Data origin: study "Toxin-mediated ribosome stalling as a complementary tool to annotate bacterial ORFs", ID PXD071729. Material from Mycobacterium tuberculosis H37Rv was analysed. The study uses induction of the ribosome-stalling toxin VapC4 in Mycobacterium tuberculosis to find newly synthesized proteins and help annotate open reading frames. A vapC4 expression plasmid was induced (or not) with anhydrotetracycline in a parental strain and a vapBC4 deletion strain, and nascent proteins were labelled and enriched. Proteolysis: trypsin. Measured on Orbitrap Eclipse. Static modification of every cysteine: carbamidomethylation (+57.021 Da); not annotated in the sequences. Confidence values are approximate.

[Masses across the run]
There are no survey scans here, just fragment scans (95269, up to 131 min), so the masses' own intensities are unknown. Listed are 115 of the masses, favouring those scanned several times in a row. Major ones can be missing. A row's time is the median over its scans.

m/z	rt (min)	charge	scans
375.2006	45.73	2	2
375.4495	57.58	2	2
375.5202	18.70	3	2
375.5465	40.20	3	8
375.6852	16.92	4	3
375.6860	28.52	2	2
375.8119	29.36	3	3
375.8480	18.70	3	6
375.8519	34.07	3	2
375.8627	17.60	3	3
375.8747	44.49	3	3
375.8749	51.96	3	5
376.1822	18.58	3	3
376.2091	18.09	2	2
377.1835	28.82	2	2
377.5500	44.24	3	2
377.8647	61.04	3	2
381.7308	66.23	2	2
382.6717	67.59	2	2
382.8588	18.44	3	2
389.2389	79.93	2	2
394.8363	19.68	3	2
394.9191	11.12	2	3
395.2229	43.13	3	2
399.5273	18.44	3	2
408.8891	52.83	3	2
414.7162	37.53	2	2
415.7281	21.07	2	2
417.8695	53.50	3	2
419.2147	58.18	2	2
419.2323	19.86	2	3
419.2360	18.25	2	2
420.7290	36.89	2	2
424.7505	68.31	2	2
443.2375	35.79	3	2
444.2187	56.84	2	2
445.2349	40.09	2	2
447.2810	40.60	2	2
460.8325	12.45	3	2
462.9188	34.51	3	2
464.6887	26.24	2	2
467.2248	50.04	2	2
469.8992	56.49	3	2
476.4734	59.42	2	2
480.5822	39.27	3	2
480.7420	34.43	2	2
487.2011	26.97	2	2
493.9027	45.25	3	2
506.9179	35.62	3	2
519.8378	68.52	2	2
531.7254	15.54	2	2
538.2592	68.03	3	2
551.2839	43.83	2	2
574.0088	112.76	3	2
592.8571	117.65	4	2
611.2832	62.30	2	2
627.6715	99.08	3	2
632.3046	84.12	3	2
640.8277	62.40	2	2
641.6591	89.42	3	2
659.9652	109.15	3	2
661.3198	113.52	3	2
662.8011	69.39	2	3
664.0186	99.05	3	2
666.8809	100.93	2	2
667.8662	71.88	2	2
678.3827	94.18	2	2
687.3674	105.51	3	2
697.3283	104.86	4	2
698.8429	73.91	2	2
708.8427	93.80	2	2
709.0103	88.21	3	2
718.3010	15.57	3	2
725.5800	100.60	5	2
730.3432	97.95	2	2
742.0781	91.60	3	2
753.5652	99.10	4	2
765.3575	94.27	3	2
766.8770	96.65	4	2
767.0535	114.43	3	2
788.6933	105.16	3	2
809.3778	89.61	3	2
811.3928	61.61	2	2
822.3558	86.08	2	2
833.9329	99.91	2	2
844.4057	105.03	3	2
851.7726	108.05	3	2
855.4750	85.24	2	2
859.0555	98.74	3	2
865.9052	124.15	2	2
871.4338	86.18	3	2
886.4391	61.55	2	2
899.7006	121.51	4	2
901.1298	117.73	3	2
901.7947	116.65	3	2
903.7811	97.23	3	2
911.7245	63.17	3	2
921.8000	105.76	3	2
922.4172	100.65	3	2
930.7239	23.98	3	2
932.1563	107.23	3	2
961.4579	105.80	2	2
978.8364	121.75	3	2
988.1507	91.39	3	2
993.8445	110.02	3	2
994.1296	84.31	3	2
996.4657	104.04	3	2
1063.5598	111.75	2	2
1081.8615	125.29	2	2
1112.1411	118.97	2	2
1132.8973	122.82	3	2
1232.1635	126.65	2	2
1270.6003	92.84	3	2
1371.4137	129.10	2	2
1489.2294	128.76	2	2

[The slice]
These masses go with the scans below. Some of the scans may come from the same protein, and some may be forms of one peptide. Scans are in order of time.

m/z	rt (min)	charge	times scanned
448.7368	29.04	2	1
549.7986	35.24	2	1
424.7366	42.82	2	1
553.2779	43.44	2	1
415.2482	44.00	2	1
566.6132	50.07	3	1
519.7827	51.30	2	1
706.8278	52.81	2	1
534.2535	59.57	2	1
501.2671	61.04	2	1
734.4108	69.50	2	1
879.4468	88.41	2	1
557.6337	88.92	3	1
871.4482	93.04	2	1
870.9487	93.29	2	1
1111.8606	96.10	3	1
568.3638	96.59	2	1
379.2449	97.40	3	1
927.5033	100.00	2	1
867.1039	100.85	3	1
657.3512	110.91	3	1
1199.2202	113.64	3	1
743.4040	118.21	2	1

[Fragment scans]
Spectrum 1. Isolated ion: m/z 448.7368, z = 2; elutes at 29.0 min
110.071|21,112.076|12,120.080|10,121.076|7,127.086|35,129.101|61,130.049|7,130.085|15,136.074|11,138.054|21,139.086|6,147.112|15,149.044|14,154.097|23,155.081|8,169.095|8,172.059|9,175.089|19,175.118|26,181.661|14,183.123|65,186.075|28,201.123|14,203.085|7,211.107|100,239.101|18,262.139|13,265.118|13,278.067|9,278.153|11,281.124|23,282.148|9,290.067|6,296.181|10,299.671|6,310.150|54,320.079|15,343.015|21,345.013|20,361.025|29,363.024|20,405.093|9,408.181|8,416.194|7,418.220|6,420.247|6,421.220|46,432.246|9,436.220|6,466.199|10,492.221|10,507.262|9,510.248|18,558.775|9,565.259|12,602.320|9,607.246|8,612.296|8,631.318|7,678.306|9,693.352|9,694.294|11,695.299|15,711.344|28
Fragment matches: 120.080 = imm(F), 129.101 = y1-H2O+, 130.085 = y1-NH3+, 147.112 = y1+, 169.095 = b2-NH3+, 278.153 = y2+, 418.220 = y4-H2O+, 436.220 = y4+, 507.262 = y5+, 711.344 = y7+
Candidate: GKGFAGTMK (prob. 90%)
Source protein: Large ribosomal subunit protein uL3 (rplC, P9WH87)

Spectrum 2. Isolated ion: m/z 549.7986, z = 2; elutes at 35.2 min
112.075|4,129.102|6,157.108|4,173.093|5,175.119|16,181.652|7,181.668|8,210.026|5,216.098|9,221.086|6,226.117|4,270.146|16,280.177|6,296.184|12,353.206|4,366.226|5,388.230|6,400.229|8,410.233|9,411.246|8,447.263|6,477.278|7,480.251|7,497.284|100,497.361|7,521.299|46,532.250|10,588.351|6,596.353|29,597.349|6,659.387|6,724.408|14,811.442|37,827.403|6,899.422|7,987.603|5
Fragment matches: 157.108 = y1-H2O+, 175.119 = y1+, 216.098 = internal SQ, 226.117 = internal PQ, 270.146 = b3-H2O+, 400.229 = y3+, 480.251 = y4-NH3+, 497.284 = y4+, 596.353 = y5+, 724.408 = y6+, 811.442 = y7+
Candidate: SSISQVPPQR (prob. 99%)
Source protein: Phenolphthiocerol/phthiocerol polyketide synthase subunit A (ppsA, P9WQE7)

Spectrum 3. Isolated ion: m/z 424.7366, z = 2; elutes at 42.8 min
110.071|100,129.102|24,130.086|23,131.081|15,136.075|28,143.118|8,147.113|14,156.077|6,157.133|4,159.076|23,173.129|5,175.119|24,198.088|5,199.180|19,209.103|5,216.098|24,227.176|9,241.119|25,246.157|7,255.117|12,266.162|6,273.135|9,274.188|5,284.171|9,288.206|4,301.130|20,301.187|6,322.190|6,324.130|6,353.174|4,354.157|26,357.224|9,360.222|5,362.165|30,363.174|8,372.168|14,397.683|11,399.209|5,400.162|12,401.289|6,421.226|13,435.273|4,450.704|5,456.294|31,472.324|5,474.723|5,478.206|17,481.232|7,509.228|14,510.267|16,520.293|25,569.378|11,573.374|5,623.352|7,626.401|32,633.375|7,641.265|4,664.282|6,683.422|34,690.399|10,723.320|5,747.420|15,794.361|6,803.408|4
Fragment matches: 131.081 = a2+, 159.076 = b2+, 175.119 = y1+, 198.088 = b3-H2O+, 216.098 = b3+, 274.188 = y2+, 357.224 = y3-CH4SO+, 421.226 = y3+, 456.294 = y4-CH4SO+, 520.293 = y4+, 569.378 = y5-CH4SO+, 626.401 = y6-CH4SO+, 633.375 = y5+, 683.422 = y7-CH4SO+, 690.399 = y6+, 747.420 = y7+
Candidate: TGGLVM(+15.99)VR (prob. 99%)
Source protein: Large ribosomal subunit protein uL3 (rplC, P9WH87)
Likely also present: HYAHVDAPGHADYIK [z=4] - 147.113 = y1+, 301.130 = b2+, 372.168 = b3+, 509.228 = b4+, 723.320 = b6+, 794.361 = b7+, 803.408 = y7+

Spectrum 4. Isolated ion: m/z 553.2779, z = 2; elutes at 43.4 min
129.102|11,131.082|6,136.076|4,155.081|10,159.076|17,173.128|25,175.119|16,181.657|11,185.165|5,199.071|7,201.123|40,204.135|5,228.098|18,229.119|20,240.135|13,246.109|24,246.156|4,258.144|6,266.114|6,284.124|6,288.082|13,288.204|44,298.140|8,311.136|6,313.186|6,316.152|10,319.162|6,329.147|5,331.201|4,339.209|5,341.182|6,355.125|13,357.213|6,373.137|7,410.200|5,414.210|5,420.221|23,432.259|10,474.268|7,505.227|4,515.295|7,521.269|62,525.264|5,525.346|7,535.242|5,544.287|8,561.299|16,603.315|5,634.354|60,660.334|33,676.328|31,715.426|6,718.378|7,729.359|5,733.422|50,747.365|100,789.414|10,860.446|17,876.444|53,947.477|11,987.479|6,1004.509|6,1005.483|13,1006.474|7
Fragment matches: 131.082 = a2+, 159.076 = b2+, 175.119 = y1+, 228.098 = b3-H2O+, 240.135 = internal GSI-H2O, 246.109 = b3+, 258.144 = internal GSI, 288.204 = y2+, 341.182 = b4-H2O+, 373.137 = internal GEAD, 474.268 = y4+, 603.315 = y5+, 660.334 = y6+, 729.359 = y7-H2O+, 747.365 = y7+, 860.446 = y8+, 947.477 = y9+, 987.479 = y10-NH3+, 1004.509 = y10+
Candidate: TGSISGEADLR (prob. 99%)
Source protein: Phenolphthiocerol/phthiocerol polyketide synthase subunit A (ppsA, P9WQE7)
Likely also present: VESIDESVAR [z=2] - 229.119 = b2+, 246.156 = y2+, 316.152 = b3+, 432.259 = y4+, 561.299 = y5+, 676.328 = y6+, 789.414 = y7+, 876.444 = y8+, 1005.483 = y9+

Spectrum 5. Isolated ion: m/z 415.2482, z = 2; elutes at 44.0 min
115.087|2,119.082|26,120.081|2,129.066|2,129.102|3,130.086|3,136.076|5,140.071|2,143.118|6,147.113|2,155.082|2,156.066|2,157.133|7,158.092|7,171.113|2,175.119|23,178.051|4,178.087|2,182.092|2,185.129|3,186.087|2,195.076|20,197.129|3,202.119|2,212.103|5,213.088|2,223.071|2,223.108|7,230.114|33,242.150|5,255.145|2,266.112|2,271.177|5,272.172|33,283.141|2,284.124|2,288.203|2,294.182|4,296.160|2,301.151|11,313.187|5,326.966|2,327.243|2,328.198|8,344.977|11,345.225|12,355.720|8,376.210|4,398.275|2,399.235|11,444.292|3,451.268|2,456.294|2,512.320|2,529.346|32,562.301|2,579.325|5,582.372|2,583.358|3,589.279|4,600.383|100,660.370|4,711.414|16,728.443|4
Fragment matches: 129.066 = internal AG, 143.118 = internal GL-CO, 157.133 = internal AI-CO, 158.092 = y1-NH3+, 171.113 = internal GL, 175.119 = y1+, 185.129 = internal AI, 202.119 = a2+, 212.103 = b2-H2O+, 213.088 = b2-NH3+, 230.114 = b2+, 242.150 = internal IAG, 271.177 = y2-NH3+, 283.141 = b3-H2O+, 284.124 = b3-NH3+, 288.203 = y2+, 301.151 = b3+, 313.187 = internal QAI, 328.198 = y3-NH3+, 345.225 = y3+, 399.235 = y4-NH3+, 512.320 = y5-NH3+, 529.346 = y5+, 583.358 = y6-NH3+, 600.383 = y6+, 711.414 = y7-NH3+, 728.443 = y7+
Candidate: TQAIAGLR (prob. 99%)
Source protein: Phenolphthiocerol/phthiocerol polyketide synthase subunit A (ppsA, P9WQE7)

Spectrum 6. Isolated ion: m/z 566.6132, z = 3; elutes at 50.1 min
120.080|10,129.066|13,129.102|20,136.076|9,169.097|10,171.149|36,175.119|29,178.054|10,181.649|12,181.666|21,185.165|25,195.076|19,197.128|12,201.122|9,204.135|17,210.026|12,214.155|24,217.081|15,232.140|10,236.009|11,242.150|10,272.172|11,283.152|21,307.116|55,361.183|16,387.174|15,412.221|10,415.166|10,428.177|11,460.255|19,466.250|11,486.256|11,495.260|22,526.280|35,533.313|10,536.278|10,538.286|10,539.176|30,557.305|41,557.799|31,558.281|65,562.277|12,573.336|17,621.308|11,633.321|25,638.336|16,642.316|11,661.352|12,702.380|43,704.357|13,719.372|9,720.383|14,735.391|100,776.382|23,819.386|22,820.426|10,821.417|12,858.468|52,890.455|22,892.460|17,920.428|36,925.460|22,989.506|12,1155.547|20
Fragment matches: 171.149 = a2+, 175.119 = y1+, 272.172 = y2+, 466.250 = y4+, 621.308 = y6-NH3+, 638.336 = y6+, 642.316 = y11++, 735.391 = y7+, 925.460 = y8+, 1155.547 = y10+
Candidate: VVDTQTEW(+3.99)PATGHPR (prob. 90%)
Source protein: Phenolphthiocerol/phthiocerol polyketide synthase subunit A (ppsA, P9WQE7)

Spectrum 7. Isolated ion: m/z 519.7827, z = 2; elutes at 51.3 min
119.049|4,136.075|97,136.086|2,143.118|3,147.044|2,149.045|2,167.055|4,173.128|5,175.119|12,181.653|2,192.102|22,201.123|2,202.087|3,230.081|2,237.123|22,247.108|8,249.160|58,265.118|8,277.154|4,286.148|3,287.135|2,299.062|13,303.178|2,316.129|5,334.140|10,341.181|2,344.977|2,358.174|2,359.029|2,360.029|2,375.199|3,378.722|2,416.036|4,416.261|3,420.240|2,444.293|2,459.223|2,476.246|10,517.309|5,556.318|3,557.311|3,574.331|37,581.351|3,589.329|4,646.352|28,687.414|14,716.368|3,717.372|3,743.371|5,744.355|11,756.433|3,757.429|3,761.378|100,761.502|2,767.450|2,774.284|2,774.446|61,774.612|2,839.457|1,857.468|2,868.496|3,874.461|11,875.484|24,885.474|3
Fragment matches: 136.075 = imm(Y), 173.128 = internal SL-CO, 175.119 = y1+, 201.123 = internal SL, 237.123 = a2+, 247.108 = b2-H2O+, 265.118 = b2+, 286.148 = y2-NH3+, 303.178 = y2+, 334.140 = b3-H2O+, 378.722 = y7-H2O++, 416.261 = y3+, 517.309 = y4+, 556.318 = y5-H2O+, 574.331 = y5+, 687.414 = y6+, 756.433 = y7-H2O+, 774.446 = y7+
Candidate: YTSLGTLQR (prob. 99%)
Source protein: Phenolphthiocerol/phthiocerol polyketide synthase subunit A (ppsA, P9WQE7)

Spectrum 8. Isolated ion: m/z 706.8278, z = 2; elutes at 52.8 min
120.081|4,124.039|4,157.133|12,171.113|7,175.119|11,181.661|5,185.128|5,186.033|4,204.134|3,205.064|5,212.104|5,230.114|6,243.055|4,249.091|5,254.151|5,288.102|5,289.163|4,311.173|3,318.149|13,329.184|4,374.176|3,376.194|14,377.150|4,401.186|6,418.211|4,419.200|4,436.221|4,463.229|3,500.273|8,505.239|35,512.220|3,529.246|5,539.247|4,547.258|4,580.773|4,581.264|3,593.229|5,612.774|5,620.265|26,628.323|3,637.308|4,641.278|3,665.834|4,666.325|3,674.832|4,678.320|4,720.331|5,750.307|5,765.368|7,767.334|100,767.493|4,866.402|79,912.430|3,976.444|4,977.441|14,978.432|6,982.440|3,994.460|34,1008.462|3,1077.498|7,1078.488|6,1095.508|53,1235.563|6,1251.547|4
Fragment matches: 120.081 = imm(F), 171.113 = b2+, 175.119 = y1+, 205.064 = internal GM(+15.99), 212.104 = internal TQ-H2O, 230.114 = internal TQ, 249.091 = internal M(+15.99)T, 254.151 = b3-CH4SO+, 289.163 = y2+, 311.173 = internal TQV-H2O, 318.149 = b3+, 329.184 = internal TQV, 376.194 = y3+, 377.150 = internal M(+15.99)TQ, 401.186 = b4-H2O+, 419.200 = b4+, 505.239 = y4+, 529.246 = b5-H2O+, 547.258 = b5+, 612.774 = y10-H2O++, 620.265 = y5+, 641.278 = y11-H2O++, 674.832 = parent-CH4SO++, 750.307 = y6-NH3+, 767.334 = y6+, 866.402 = y7+, 976.444 = y8-H2O+, 977.441 = y8-NH3+, 994.460 = y8+, 1077.498 = y9-H2O+, 1078.488 = y9-NH3+, 1095.508 = y9+, 1235.563 = y11-CH4SO+
Candidate: LGM(+15.99)TQVFDESNR (prob. 99%)
Source protein: Large ribosomal subunit protein uL3 (rplC, P9WH87)

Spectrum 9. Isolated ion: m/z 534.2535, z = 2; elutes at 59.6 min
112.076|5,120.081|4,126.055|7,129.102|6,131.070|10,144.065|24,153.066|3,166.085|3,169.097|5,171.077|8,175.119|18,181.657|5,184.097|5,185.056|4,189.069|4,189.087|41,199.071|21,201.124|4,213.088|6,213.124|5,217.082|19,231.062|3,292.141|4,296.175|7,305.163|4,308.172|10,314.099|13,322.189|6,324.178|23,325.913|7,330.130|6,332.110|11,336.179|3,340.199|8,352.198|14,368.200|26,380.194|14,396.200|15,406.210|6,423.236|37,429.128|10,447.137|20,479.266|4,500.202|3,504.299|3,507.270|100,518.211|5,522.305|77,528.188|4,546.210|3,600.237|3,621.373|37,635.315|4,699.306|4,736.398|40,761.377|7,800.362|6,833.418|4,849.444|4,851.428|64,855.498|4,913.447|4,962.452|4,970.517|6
Fragment matches: 120.081 = imm(F), 175.119 = y1+, 189.087 = a2+, 199.071 = b2-H2O+, 201.124 = internal VT, 217.082 = b2+, 231.062 = internal DD, 305.163 = y2-NH3+, 314.099 = b3-H2O+, 322.189 = y2+, 330.130 = internal DDV, 332.110 = b3+, 406.210 = y3-NH3+, 423.236 = y3+, 429.128 = b4-H2O+, 447.137 = b4+, 504.299 = y4-H2O+, 518.211 = a5+, 522.305 = y4+, 546.210 = b5+, 621.373 = y5+, 736.398 = y6+, 833.418 = y7-H2O+, 851.428 = y7+
Candidate: DTDDVVTFR (prob. 99%)
Source protein: Phenolphthiocerol/phthiocerol polyketide synthase subunit A (ppsA, P9WQE7)

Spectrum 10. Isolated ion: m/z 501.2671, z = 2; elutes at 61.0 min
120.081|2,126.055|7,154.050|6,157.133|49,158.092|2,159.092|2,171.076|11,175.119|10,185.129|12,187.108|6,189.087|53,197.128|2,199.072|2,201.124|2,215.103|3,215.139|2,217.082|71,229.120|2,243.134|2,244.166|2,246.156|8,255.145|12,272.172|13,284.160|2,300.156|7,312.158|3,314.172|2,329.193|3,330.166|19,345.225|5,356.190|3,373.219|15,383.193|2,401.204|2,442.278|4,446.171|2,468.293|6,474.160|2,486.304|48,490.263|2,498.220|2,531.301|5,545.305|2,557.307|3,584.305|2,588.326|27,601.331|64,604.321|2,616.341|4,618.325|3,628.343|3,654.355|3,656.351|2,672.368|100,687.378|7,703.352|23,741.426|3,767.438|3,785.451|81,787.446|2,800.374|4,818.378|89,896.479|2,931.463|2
Fragment matches: 158.092 = y1-NH3+, 175.119 = y1+, 189.087 = a2+, 197.128 = internal LT-H2O, 199.072 = b2-H2O+, 201.124 = internal DL-CO, 215.139 = internal LT, 217.082 = b2+, 229.120 = internal DL, 243.134 = internal EL, 255.145 = y2-NH3+, 272.172 = y2+, 312.158 = b3-H2O+, 314.172 = internal ELA, 330.166 = b3+, 356.190 = y3-NH3+, 373.219 = y3+, 383.193 = b4-H2O+, 401.204 = b4+, 468.293 = y4-H2O+, 486.304 = y4+, 498.220 = b5-H2O+, 584.305 = y5-NH3+, 601.331 = y5+, 654.355 = y6-H2O+, 672.368 = y6+, 767.438 = y7-H2O+, 785.451 = y7+, 896.479 = y8-H2O+
Candidate: SELADLTPR (prob. 99%)
Source protein: Phenolphthiocerol/phthiocerol polyketide synthase subunit A (ppsA, P9WQE7) (or a close relative)
Likely also present: AIDDGWVAR [z=2] - 185.129 = b2+, 246.156 = y2+, 300.156 = b3+, 345.225 = y3+, 531.301 = y4+, 588.326 = y5+, 703.352 = y6+, 818.378 = y7+, 931.463 = y8+

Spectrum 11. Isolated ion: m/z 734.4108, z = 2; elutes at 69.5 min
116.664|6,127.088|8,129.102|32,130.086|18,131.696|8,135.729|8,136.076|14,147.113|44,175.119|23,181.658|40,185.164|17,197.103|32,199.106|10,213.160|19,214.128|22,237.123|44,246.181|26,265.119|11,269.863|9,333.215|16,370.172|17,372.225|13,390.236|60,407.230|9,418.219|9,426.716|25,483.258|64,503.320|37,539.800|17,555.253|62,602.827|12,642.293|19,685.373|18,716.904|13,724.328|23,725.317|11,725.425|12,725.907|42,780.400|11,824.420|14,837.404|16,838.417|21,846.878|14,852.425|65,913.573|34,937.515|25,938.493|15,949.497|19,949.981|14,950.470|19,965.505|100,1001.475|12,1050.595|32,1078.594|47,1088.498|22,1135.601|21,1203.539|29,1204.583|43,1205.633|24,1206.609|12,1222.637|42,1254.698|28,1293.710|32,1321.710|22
Fragment matches: 129.102 = y1-H2O+, 130.086 = y1-NH3+, 147.113 = y1+, 197.103 = b2-NH3+, 214.128 = b2+, 246.181 = y2+, 333.215 = y3+, 370.172 = b7++, 372.225 = y4-H2O+, 390.236 = y4+, 426.716 = b8++, 483.258 = b9++, 503.320 = y5+, 539.800 = b10++, 555.253 = b5+, 602.827 = b12-H2O++, 642.293 = b6+, 725.907 = parent-NH3++, 852.425 = b8+, 913.573 = y9+, 937.515 = a9+, 965.505 = b9+, 1050.595 = a10+, 1078.594 = b10+, 1135.601 = b11+, 1205.633 = b12-NH3+, 1222.637 = b12+, 1254.698 = y12+, 1293.710 = a13+, 1321.710 = b13+
Candidate: GRPEDSPLLIGSVK (prob. 99%)
Source protein: Phenolphthiocerol/phthiocerol polyketide synthase subunit A (ppsA, P9WQE7)

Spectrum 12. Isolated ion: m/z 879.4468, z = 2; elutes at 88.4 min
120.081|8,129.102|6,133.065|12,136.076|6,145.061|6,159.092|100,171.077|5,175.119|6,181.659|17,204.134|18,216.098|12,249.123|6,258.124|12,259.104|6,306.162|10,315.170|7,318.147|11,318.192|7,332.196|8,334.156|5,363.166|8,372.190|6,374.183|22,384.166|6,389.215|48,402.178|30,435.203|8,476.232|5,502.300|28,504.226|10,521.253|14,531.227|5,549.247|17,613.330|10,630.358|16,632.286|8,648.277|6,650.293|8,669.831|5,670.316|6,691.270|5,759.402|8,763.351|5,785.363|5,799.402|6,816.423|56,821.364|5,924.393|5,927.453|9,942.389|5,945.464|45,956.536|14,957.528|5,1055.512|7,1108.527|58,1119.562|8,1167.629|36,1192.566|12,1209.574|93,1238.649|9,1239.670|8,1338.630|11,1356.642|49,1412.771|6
Fragment matches: 175.119 = y1+, 259.104 = b3+, 372.190 = b4+, 956.536 = y9+, 1167.629 = y11+
Candidate: SNGLM(+15.99)APNPAAQMAVLR via the M+1 peak (prob. 70%)
Source protein: Phenolphthiocerol/phthiocerol polyketide synthase subunit A (ppsA, P9WQE7), if the peptide is right

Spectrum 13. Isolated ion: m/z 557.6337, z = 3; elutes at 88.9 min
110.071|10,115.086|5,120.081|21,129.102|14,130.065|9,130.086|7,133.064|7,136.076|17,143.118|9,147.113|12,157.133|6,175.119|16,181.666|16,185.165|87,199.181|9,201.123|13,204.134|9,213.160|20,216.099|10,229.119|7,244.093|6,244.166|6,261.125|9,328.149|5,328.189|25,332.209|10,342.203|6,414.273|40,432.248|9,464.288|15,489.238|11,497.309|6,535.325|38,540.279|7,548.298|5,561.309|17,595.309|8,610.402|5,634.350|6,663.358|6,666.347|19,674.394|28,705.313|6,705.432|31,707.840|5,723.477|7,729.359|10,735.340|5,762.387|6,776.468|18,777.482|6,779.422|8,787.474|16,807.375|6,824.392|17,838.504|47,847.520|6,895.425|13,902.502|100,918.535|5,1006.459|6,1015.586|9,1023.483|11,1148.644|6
Fragment matches: 110.071 = imm(H), 120.081 = imm(F), 129.102 = y1-H2O+, 130.086 = y1-NH3+, 147.113 = y1+, 204.134 = y3++, 216.099 = b2+, 464.288 = y4+, 535.325 = y5+, 595.309 = b13-H2O++, 634.350 = y13-H2O++, 663.358 = y14-NH3++, 705.432 = y7+, 735.340 = b7-H2O+, 776.468 = y8+, 807.375 = b8-NH3+, 824.392 = b8+, 847.520 = y9+, 895.425 = b9+, 918.535 = y10+, 1006.459 = b11-NH3+, 1023.483 = b11+, 1148.644 = y12+
Candidate: TNLGHTEAAAGIAGFIK (prob. 99%)
Source protein: Phenolphthiocerol/phthiocerol polyketide synthase subunit A (ppsA, P9WQE7)
Likely also present: VIDLIM(+15.99)PIGK [z=2] - 213.160 = b2+, 328.189 = b3+, 414.273 = y4+, 561.309 = y5+, 674.394 = y6+, 787.474 = y7+, 902.502 = y8+, 1015.586 = y9+

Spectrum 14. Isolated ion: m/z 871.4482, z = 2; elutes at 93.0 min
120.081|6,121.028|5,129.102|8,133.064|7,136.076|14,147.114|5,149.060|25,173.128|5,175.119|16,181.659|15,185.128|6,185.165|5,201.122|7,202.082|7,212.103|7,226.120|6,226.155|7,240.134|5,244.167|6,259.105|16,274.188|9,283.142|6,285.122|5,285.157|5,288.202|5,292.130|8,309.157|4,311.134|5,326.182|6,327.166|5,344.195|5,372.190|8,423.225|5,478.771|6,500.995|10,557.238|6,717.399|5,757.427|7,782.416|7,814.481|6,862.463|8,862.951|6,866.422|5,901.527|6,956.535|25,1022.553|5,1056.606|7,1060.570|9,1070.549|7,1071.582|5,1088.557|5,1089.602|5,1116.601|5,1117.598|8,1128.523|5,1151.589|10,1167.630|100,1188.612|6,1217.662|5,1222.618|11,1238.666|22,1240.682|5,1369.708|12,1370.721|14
Fragment matches: 175.119 = y1+, 202.082 = b2+, 240.134 = internal PAA, 259.105 = b3+, 283.142 = internal APN, 285.157 = internal NGL, 288.202 = y2+, 309.157 = internal PNP, 344.195 = a4+, 372.190 = b4+, 478.771 = y9++, 557.238 = b6-NH3+, 956.535 = y9+, 1167.630 = y11+, 1238.666 = y12+, 1369.708 = y13+, 1370.721 = y13+ isotope
Candidate: SNGLMAPNPAAQMAVLR via the M+1 peak (prob. 99%)
Source protein: Phenolphthiocerol/phthiocerol polyketide synthase subunit A (ppsA, P9WQE7)

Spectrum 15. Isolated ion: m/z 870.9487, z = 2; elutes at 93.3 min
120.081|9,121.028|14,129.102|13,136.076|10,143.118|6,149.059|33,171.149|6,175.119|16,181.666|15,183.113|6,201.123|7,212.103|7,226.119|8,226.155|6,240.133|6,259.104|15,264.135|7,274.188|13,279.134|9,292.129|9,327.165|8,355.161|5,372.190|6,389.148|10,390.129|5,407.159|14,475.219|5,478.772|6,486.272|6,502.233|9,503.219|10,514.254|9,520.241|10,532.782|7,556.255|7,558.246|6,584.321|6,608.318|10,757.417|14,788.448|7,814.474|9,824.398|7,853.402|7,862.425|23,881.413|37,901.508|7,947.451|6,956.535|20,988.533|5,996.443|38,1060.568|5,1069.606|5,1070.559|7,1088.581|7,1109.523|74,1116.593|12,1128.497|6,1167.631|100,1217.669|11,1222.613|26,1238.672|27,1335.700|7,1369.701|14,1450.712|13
Fragment matches: 175.119 = y1+, 240.133 = internal PAA, 259.104 = b3+, 355.161 = b4-NH3+, 372.190 = b4+, 478.772 = y9++, 503.219 = b5+, 556.255 = b6-H2O+, 584.321 = y11++, 788.448 = y7+, 862.425 = parent-NH3++, 956.535 = y9+, 1070.559 = y10+, 1167.631 = y11+, 1238.672 = y12+, 1369.701 = y13+
Candidate: SNGLMAPNPAAQMAVLR (prob. 98%)
Source protein: Phenolphthiocerol/phthiocerol polyketide synthase subunit A (ppsA, P9WQE7)
Likely also present: QYDLILDGTDNFATR [z=2] - 292.129 = b2+, 407.159 = b3+, 520.241 = b4+, 608.318 = y5+, 881.413 = y8+, 996.443 = y9+, 1109.523 = y10+, 1222.613 = y11+, 1335.700 = y12+, 1450.712 = y13+

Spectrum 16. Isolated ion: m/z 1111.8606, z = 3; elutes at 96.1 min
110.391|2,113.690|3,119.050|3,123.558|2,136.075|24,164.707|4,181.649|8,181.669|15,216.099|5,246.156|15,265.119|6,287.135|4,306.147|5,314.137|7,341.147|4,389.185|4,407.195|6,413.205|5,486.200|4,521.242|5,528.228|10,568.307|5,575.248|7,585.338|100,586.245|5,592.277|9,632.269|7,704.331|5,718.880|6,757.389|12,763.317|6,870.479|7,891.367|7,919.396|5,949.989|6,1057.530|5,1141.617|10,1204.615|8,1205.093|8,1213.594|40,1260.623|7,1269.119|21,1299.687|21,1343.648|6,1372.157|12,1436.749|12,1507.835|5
Fragment matches: 136.075 = imm(Y), 216.099 = internal TN, 246.156 = y2+, 265.119 = internal YT, 287.135 = internal TNA, 306.147 = b3+, 314.137 = internal PSE, 389.185 = b4-H2O+, 407.195 = b4+, 413.205 = internal PSEV, 521.242 = b5+, 528.228 = internal PSEVD, 568.307 = y5-NH3+, 575.248 = b6-NH3+, 585.338 = y5+, 592.277 = b6+, 632.269 = b7-NH3+, 718.880 = y14++, 757.389 = y7+, 763.317 = b8-NH3+, 870.479 = y8+, 891.367 = b9-NH3+, 949.989 = y18++, 1141.617 = y11+, 1205.093 = y23-NH3++, 1213.594 = y23++, 1269.119 = y24-NH3++, 1299.687 = y13+, 1436.749 = y14+
Candidate: AAYTNAGMQPSEVDYVEAHGTGTLLGDPIEAR (prob. 90%)
Source protein: Phenolphthiocerol/phthiocerol polyketide synthase subunit A (ppsA, P9WQE7)

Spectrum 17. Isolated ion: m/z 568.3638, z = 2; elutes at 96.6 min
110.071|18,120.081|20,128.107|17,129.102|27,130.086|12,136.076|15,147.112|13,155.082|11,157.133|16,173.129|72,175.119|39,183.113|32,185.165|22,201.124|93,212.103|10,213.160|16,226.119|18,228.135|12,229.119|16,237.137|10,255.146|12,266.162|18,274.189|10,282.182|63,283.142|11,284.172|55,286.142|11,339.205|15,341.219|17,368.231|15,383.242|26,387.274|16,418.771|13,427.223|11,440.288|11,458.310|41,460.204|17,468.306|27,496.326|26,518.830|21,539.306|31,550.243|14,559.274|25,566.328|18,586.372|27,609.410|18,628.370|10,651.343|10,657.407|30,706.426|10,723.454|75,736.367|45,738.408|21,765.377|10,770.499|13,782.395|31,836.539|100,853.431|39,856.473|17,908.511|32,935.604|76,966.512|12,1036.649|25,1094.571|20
Fragment matches: 110.071 = imm(H), 129.102 = y1-H2O+, 130.086 = y1-NH3+, 147.112 = y1+, 173.129 = a2+, 183.113 = b2-H2O+, 185.165 = internal VL-CO, 201.124 = b2+, 213.160 = internal VL, 228.135 = internal LN, 237.137 = internal VH, 266.162 = y2-H2O+, 282.182 = b3-H2O+, 284.172 = y2+, 341.219 = internal LNL, 383.242 = y3+, 418.771 = y7++, 440.288 = internal VLNL, 468.306 = y8++, 496.326 = y4+, 518.830 = y9++, 609.410 = y5+, 706.426 = y6-NH3+, 723.454 = y6+, 836.539 = y7+, 935.604 = y8+, 1036.649 = y9+
Candidate: VTVLNLLVHK (prob. 99%)
Source protein: Large ribosomal subunit protein uL3 (rplC, P9WH87)

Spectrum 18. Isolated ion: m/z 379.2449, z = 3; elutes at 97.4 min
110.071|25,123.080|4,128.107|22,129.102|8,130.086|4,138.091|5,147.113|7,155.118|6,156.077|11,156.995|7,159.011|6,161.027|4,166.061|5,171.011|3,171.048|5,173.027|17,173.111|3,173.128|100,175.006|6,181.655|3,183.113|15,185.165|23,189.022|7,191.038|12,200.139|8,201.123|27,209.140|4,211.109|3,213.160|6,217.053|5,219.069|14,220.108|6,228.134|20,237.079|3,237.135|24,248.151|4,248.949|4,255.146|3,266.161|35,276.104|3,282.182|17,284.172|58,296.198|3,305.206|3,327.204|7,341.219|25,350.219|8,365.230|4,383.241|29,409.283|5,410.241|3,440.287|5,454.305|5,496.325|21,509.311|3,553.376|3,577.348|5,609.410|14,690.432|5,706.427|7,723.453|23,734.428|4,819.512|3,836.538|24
Same neutral mass as scan 17, at another charge. Shared peaks include scan 17's b2+, y1+, y2+, y3+, y4+, y5+, y6+ and y7+.
Fragment matches: 110.071 = imm(H), 129.102 = y1-H2O+, 130.086 = y1-NH3+, 147.113 = y1+, 173.128 = a2+, 183.113 = b2-H2O+, 185.165 = internal VL-CO, 200.139 = internal LN-CO, 201.123 = b2+, 209.140 = internal VH-CO, 213.160 = internal VL, 228.134 = internal LN, 237.135 = internal VH, 266.161 = y2-H2O+, 282.182 = b3-H2O+, 284.172 = y2+, 305.206 = y5++, 327.204 = internal VLN, 341.219 = internal LNL, 350.219 = internal LVH, 365.230 = y3-H2O+, 383.241 = y3+, 440.287 = internal VLNL, 454.305 = internal LNLL, 496.325 = y4+, 509.311 = b5-H2O+, 609.410 = y5+, 706.427 = y6-NH3+, 723.453 = y6+, 819.512 = y7-NH3+, 836.538 = y7+
Candidate: VTVLNLLVHK (prob. 99%)
Source protein: Large ribosomal subunit protein uL3 (rplC, P9WH87)

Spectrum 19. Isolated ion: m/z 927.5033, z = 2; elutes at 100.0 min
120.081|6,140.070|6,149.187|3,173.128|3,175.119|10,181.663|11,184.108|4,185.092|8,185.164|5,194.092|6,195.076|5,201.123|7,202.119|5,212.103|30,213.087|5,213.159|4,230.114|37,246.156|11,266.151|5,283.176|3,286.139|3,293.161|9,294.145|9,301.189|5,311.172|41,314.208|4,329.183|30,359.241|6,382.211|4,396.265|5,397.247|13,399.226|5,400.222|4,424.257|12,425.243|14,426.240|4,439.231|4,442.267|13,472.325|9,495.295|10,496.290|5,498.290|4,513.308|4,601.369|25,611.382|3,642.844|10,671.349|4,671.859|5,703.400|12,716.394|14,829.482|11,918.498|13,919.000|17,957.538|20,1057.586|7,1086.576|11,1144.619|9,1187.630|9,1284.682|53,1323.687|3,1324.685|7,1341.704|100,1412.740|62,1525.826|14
Fragment matches: 173.128 = internal TV-CO, 175.119 = y1+, 185.164 = internal VI-CO, 201.123 = internal TV, 202.119 = a2+, 212.103 = b2-H2O+, 213.087 = b2-NH3+, 213.159 = internal VI, 230.114 = b2+, 246.156 = y2+, 301.189 = a3+, 311.172 = b3-H2O+, 314.208 = internal TVI, 329.183 = b3+, 359.241 = y3+, 424.257 = b4-H2O+, 425.243 = b4-NH3+, 442.267 = b4+, 472.325 = y4+, 495.295 = b5-H2O+, 513.308 = b5+, 601.369 = y5+, 642.844 = y11++, 671.349 = y12++, 716.394 = y6+, 829.482 = y7+, 918.498 = parent-H2O++, 919.000 = parent-H2O++ isotope, 957.538 = y8+, 1086.576 = y9+, 1187.630 = y10+, 1284.682 = y11+, 1323.687 = y12-H2O+, 1324.685 = y12-NH3+, 1341.704 = y12+, 1412.740 = y13+, 1525.826 = y14+
Candidate: QTVIAGPTEQIDELIAR (prob. 99%)
Source protein: Phenolphthiocerol/phthiocerol polyketide synthase subunit A (ppsA, P9WQE7) (or a close relative)

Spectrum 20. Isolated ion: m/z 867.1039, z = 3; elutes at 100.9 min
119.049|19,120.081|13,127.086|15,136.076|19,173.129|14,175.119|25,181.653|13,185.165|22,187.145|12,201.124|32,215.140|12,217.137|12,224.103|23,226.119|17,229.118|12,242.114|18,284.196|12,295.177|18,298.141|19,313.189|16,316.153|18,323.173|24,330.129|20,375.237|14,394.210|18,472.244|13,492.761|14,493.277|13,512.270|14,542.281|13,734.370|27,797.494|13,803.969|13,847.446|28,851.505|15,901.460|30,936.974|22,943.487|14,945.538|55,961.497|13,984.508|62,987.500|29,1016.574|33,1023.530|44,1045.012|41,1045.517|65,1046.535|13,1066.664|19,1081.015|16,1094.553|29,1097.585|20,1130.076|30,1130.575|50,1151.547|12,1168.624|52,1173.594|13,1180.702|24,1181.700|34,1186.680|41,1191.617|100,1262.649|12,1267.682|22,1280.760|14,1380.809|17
Fragment matches: 127.086 = a2+, 175.119 = y1+, 224.103 = b3-H2O+, 242.114 = b3+, 284.196 = internal LVA, 298.141 = internal VDT-H2O, 316.153 = internal VDT, 323.173 = b4-H2O+, 375.237 = y3+, 394.210 = b5-H2O+, 492.761 = y8++, 493.277 = b6-H2O+, 734.370 = y6+, 847.446 = y7+, 901.460 = y16++, 936.974 = y17++, 984.508 = y8+, 987.500 = y18++, 1045.012 = y19++, 1045.517 = y19++ isotope, 1094.553 = y20++, 1097.585 = y9+, 1130.076 = y21++, 1130.575 = y21++ isotope, 1168.624 = y10+, 1262.649 = y24-H2O++, 1267.682 = y11+
Candidate: GPSVAVDTACSSSLVAIHLACQSLR (prob. 99%)
Source protein: Phenolphthiocerol/phthiocerol polyketide synthase subunit A (ppsA, P9WQE7)

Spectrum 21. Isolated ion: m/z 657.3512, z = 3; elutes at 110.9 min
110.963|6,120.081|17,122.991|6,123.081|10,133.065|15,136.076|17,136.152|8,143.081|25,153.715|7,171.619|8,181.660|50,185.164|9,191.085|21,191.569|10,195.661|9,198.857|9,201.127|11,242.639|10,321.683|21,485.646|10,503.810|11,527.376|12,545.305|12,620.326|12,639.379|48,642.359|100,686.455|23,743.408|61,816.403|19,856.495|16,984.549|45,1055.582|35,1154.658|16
Fragment matches: 143.081 = internal AA, 191.085 = a2+, 321.683 = y6++, 545.305 = y5+, 642.359 = y6+, 743.408 = y7+, 816.403 = b9+, 856.495 = y8+, 984.549 = y10+, 1055.582 = y11+, 1154.658 = y12+
Candidate: SMGEVAAAVVAGALTPAEGLR (prob. 90%)
Source protein: Phenolphthiocerol/phthiocerol polyketide synthase subunit A (ppsA, P9WQE7) (or a close relative)

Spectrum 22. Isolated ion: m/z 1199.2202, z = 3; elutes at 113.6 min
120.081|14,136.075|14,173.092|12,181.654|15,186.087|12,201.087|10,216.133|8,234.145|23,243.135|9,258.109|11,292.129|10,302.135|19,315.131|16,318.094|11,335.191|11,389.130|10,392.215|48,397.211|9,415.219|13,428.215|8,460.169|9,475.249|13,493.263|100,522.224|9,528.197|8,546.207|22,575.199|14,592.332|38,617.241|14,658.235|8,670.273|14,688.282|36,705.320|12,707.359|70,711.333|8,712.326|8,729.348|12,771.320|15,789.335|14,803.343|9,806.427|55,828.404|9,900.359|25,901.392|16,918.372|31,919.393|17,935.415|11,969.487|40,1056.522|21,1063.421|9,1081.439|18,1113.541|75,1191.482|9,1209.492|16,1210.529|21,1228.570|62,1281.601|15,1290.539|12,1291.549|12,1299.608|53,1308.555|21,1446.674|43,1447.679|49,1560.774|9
Fragment matches: 120.081 = imm(F), 136.075 = imm(Y), 173.092 = internal AT, 186.087 = internal GQ, 201.087 = internal AE, 216.133 = y2-H2O+, 234.145 = y2+, 243.135 = internal EL, 258.109 = internal QE, 292.129 = internal YQ, 302.135 = internal ATE, 315.131 = internal GQE, 318.094 = internal DDS, 335.191 = y3+, 389.130 = internal DSDA, 392.215 = y4+, 415.219 = internal ELTA, 428.215 = internal GQEL, 475.249 = y5-H2O+, 493.263 = y5+, 522.224 = internal TEYQ, 528.197 = b5-H2O+, 546.207 = b5+, 592.332 = y6+, 617.241 = b6+, 670.273 = b7-H2O+, 688.282 = b7+, 707.359 = y7+, 771.320 = b8-H2O+, 789.335 = b8+, 806.427 = y8+, 900.359 = b9-H2O+, 918.372 = b9+, 969.487 = y9+, 1056.522 = y10+, 1063.421 = b10-H2O+, 1081.439 = b10+, 1113.541 = y11+, 1191.482 = b11-H2O+, 1209.492 = b11+, 1228.570 = y12+, 1281.601 = y13-H2O+, 1290.539 = b12-H2O+, 1291.549 = b12-NH3+, 1299.608 = y13+, 1308.555 = b12+, 1446.674 = y14+, 1447.679 = y14+ isotope
Candidate: LDDSDAATEYQVGQELTAEIFADGSYVDVTGTSK (prob. 99%)
Source protein: Large ribosomal subunit protein uL3 (rplC, P9WH87)

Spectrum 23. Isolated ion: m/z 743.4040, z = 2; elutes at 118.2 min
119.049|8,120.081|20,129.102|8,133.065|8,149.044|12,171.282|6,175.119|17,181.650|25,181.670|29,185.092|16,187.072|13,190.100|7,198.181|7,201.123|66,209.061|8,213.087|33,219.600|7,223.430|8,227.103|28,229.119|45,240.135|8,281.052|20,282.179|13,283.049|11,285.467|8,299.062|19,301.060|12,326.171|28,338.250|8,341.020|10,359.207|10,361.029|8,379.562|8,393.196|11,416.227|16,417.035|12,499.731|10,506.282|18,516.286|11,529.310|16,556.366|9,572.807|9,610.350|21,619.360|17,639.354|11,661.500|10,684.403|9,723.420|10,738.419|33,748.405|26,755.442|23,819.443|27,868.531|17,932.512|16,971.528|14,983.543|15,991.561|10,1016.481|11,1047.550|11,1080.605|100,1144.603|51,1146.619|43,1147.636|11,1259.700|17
Fragment matches: 175.119 = y1+, 201.123 = a2+, 229.119 = b2+, 326.171 = internal IPD, 393.196 = y3+, 506.282 = y4+, 572.807 = y10++, 619.360 = y5+, 684.403 = y6-CH4SO+, 748.405 = y6+, 755.442 = y7-CH4SO+, 819.443 = y7+, 868.531 = y8-CH4SO+, 932.512 = y8+, 1047.550 = y9+, 1080.605 = y10-CH4SO+, 1144.603 = y10+
Candidate: DLIPDLAELLAM(+15.99)R (prob. 99%)
Source protein: Phenolphthiocerol/phthiocerol polyketide synthase subunit A (ppsA, P9WQE7)

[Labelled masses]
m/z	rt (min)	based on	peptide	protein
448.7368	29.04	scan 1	GKGFAGTMK	rplC
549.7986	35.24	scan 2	SSISQVPPQR	ppsA
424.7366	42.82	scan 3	TGGLVM(+15.99)VR	rplC
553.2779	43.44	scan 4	TGSISGEADLR	ppsA
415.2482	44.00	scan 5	TQAIAGLR	ppsA
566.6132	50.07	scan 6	VVDTQTEW(+3.99)PATGHPR	ppsA
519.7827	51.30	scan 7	YTSLGTLQR	ppsA
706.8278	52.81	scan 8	LGM(+15.99)TQVFDESNR	rplC
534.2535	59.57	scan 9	DTDDVVTFR	ppsA
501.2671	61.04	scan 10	SELADLTPR	ppsA (or a close relative)
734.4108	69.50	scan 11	GRPEDSPLLIGSVK	ppsA
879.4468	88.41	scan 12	SNGLM(+15.99)APNPAAQMAVLR via the M+1 peak (uncertain)	ppsA, if the peptide is right
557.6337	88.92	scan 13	TNLGHTEAAAGIAGFIK	ppsA
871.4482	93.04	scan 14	SNGLMAPNPAAQMAVLR via the M+1 peak	ppsA
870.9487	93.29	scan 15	SNGLMAPNPAAQMAVLR	ppsA
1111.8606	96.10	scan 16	AAYTNAGMQPSEVDYVEAHGTGTLLGDPIEAR	ppsA
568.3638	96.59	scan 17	VTVLNLLVHK	rplC
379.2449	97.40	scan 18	VTVLNLLVHK	rplC
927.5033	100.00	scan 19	QTVIAGPTEQIDELIAR	ppsA (or a close relative)
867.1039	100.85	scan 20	GPSVAVDTACSSSLVAIHLACQSLR	ppsA
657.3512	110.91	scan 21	SMGEVAAAVVAGALTPAEGLR	ppsA (or a close relative)
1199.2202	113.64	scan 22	LDDSDAATEYQVGQELTAEIFADGSYVDVTGTSK	rplC
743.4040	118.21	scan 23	DLIPDLAELLAM(+15.99)R	ppsA

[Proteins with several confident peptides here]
- Scans 1, 3, 8, 17, 18 and 22: 5 peptides of Large ribosomal subunit protein uL3 (rplC, P9WH87). These scans cover residues 11-22, 86-128, 175-184 and 202-209 of its 217 residues.
- Scans 2, 4, 5, 6, 7, 9, 10, 11, 13, 14, 15, 16, 19, 20, 21 and 23: 15 peptides of Phenolphthiocerol/phthiocerol polyketide synthase subunit A (ppsA, P9WQE7). These scans cover residues 2-12, 132-141, 264-288, 373-421, 430-460, 492-506, 601-608, 720-740, 788-804, 835-843, 922-939 and 1133-1145 of its 1876 residues. 3 of the peptides could also come from a close relative. Scan 12 may belong here too.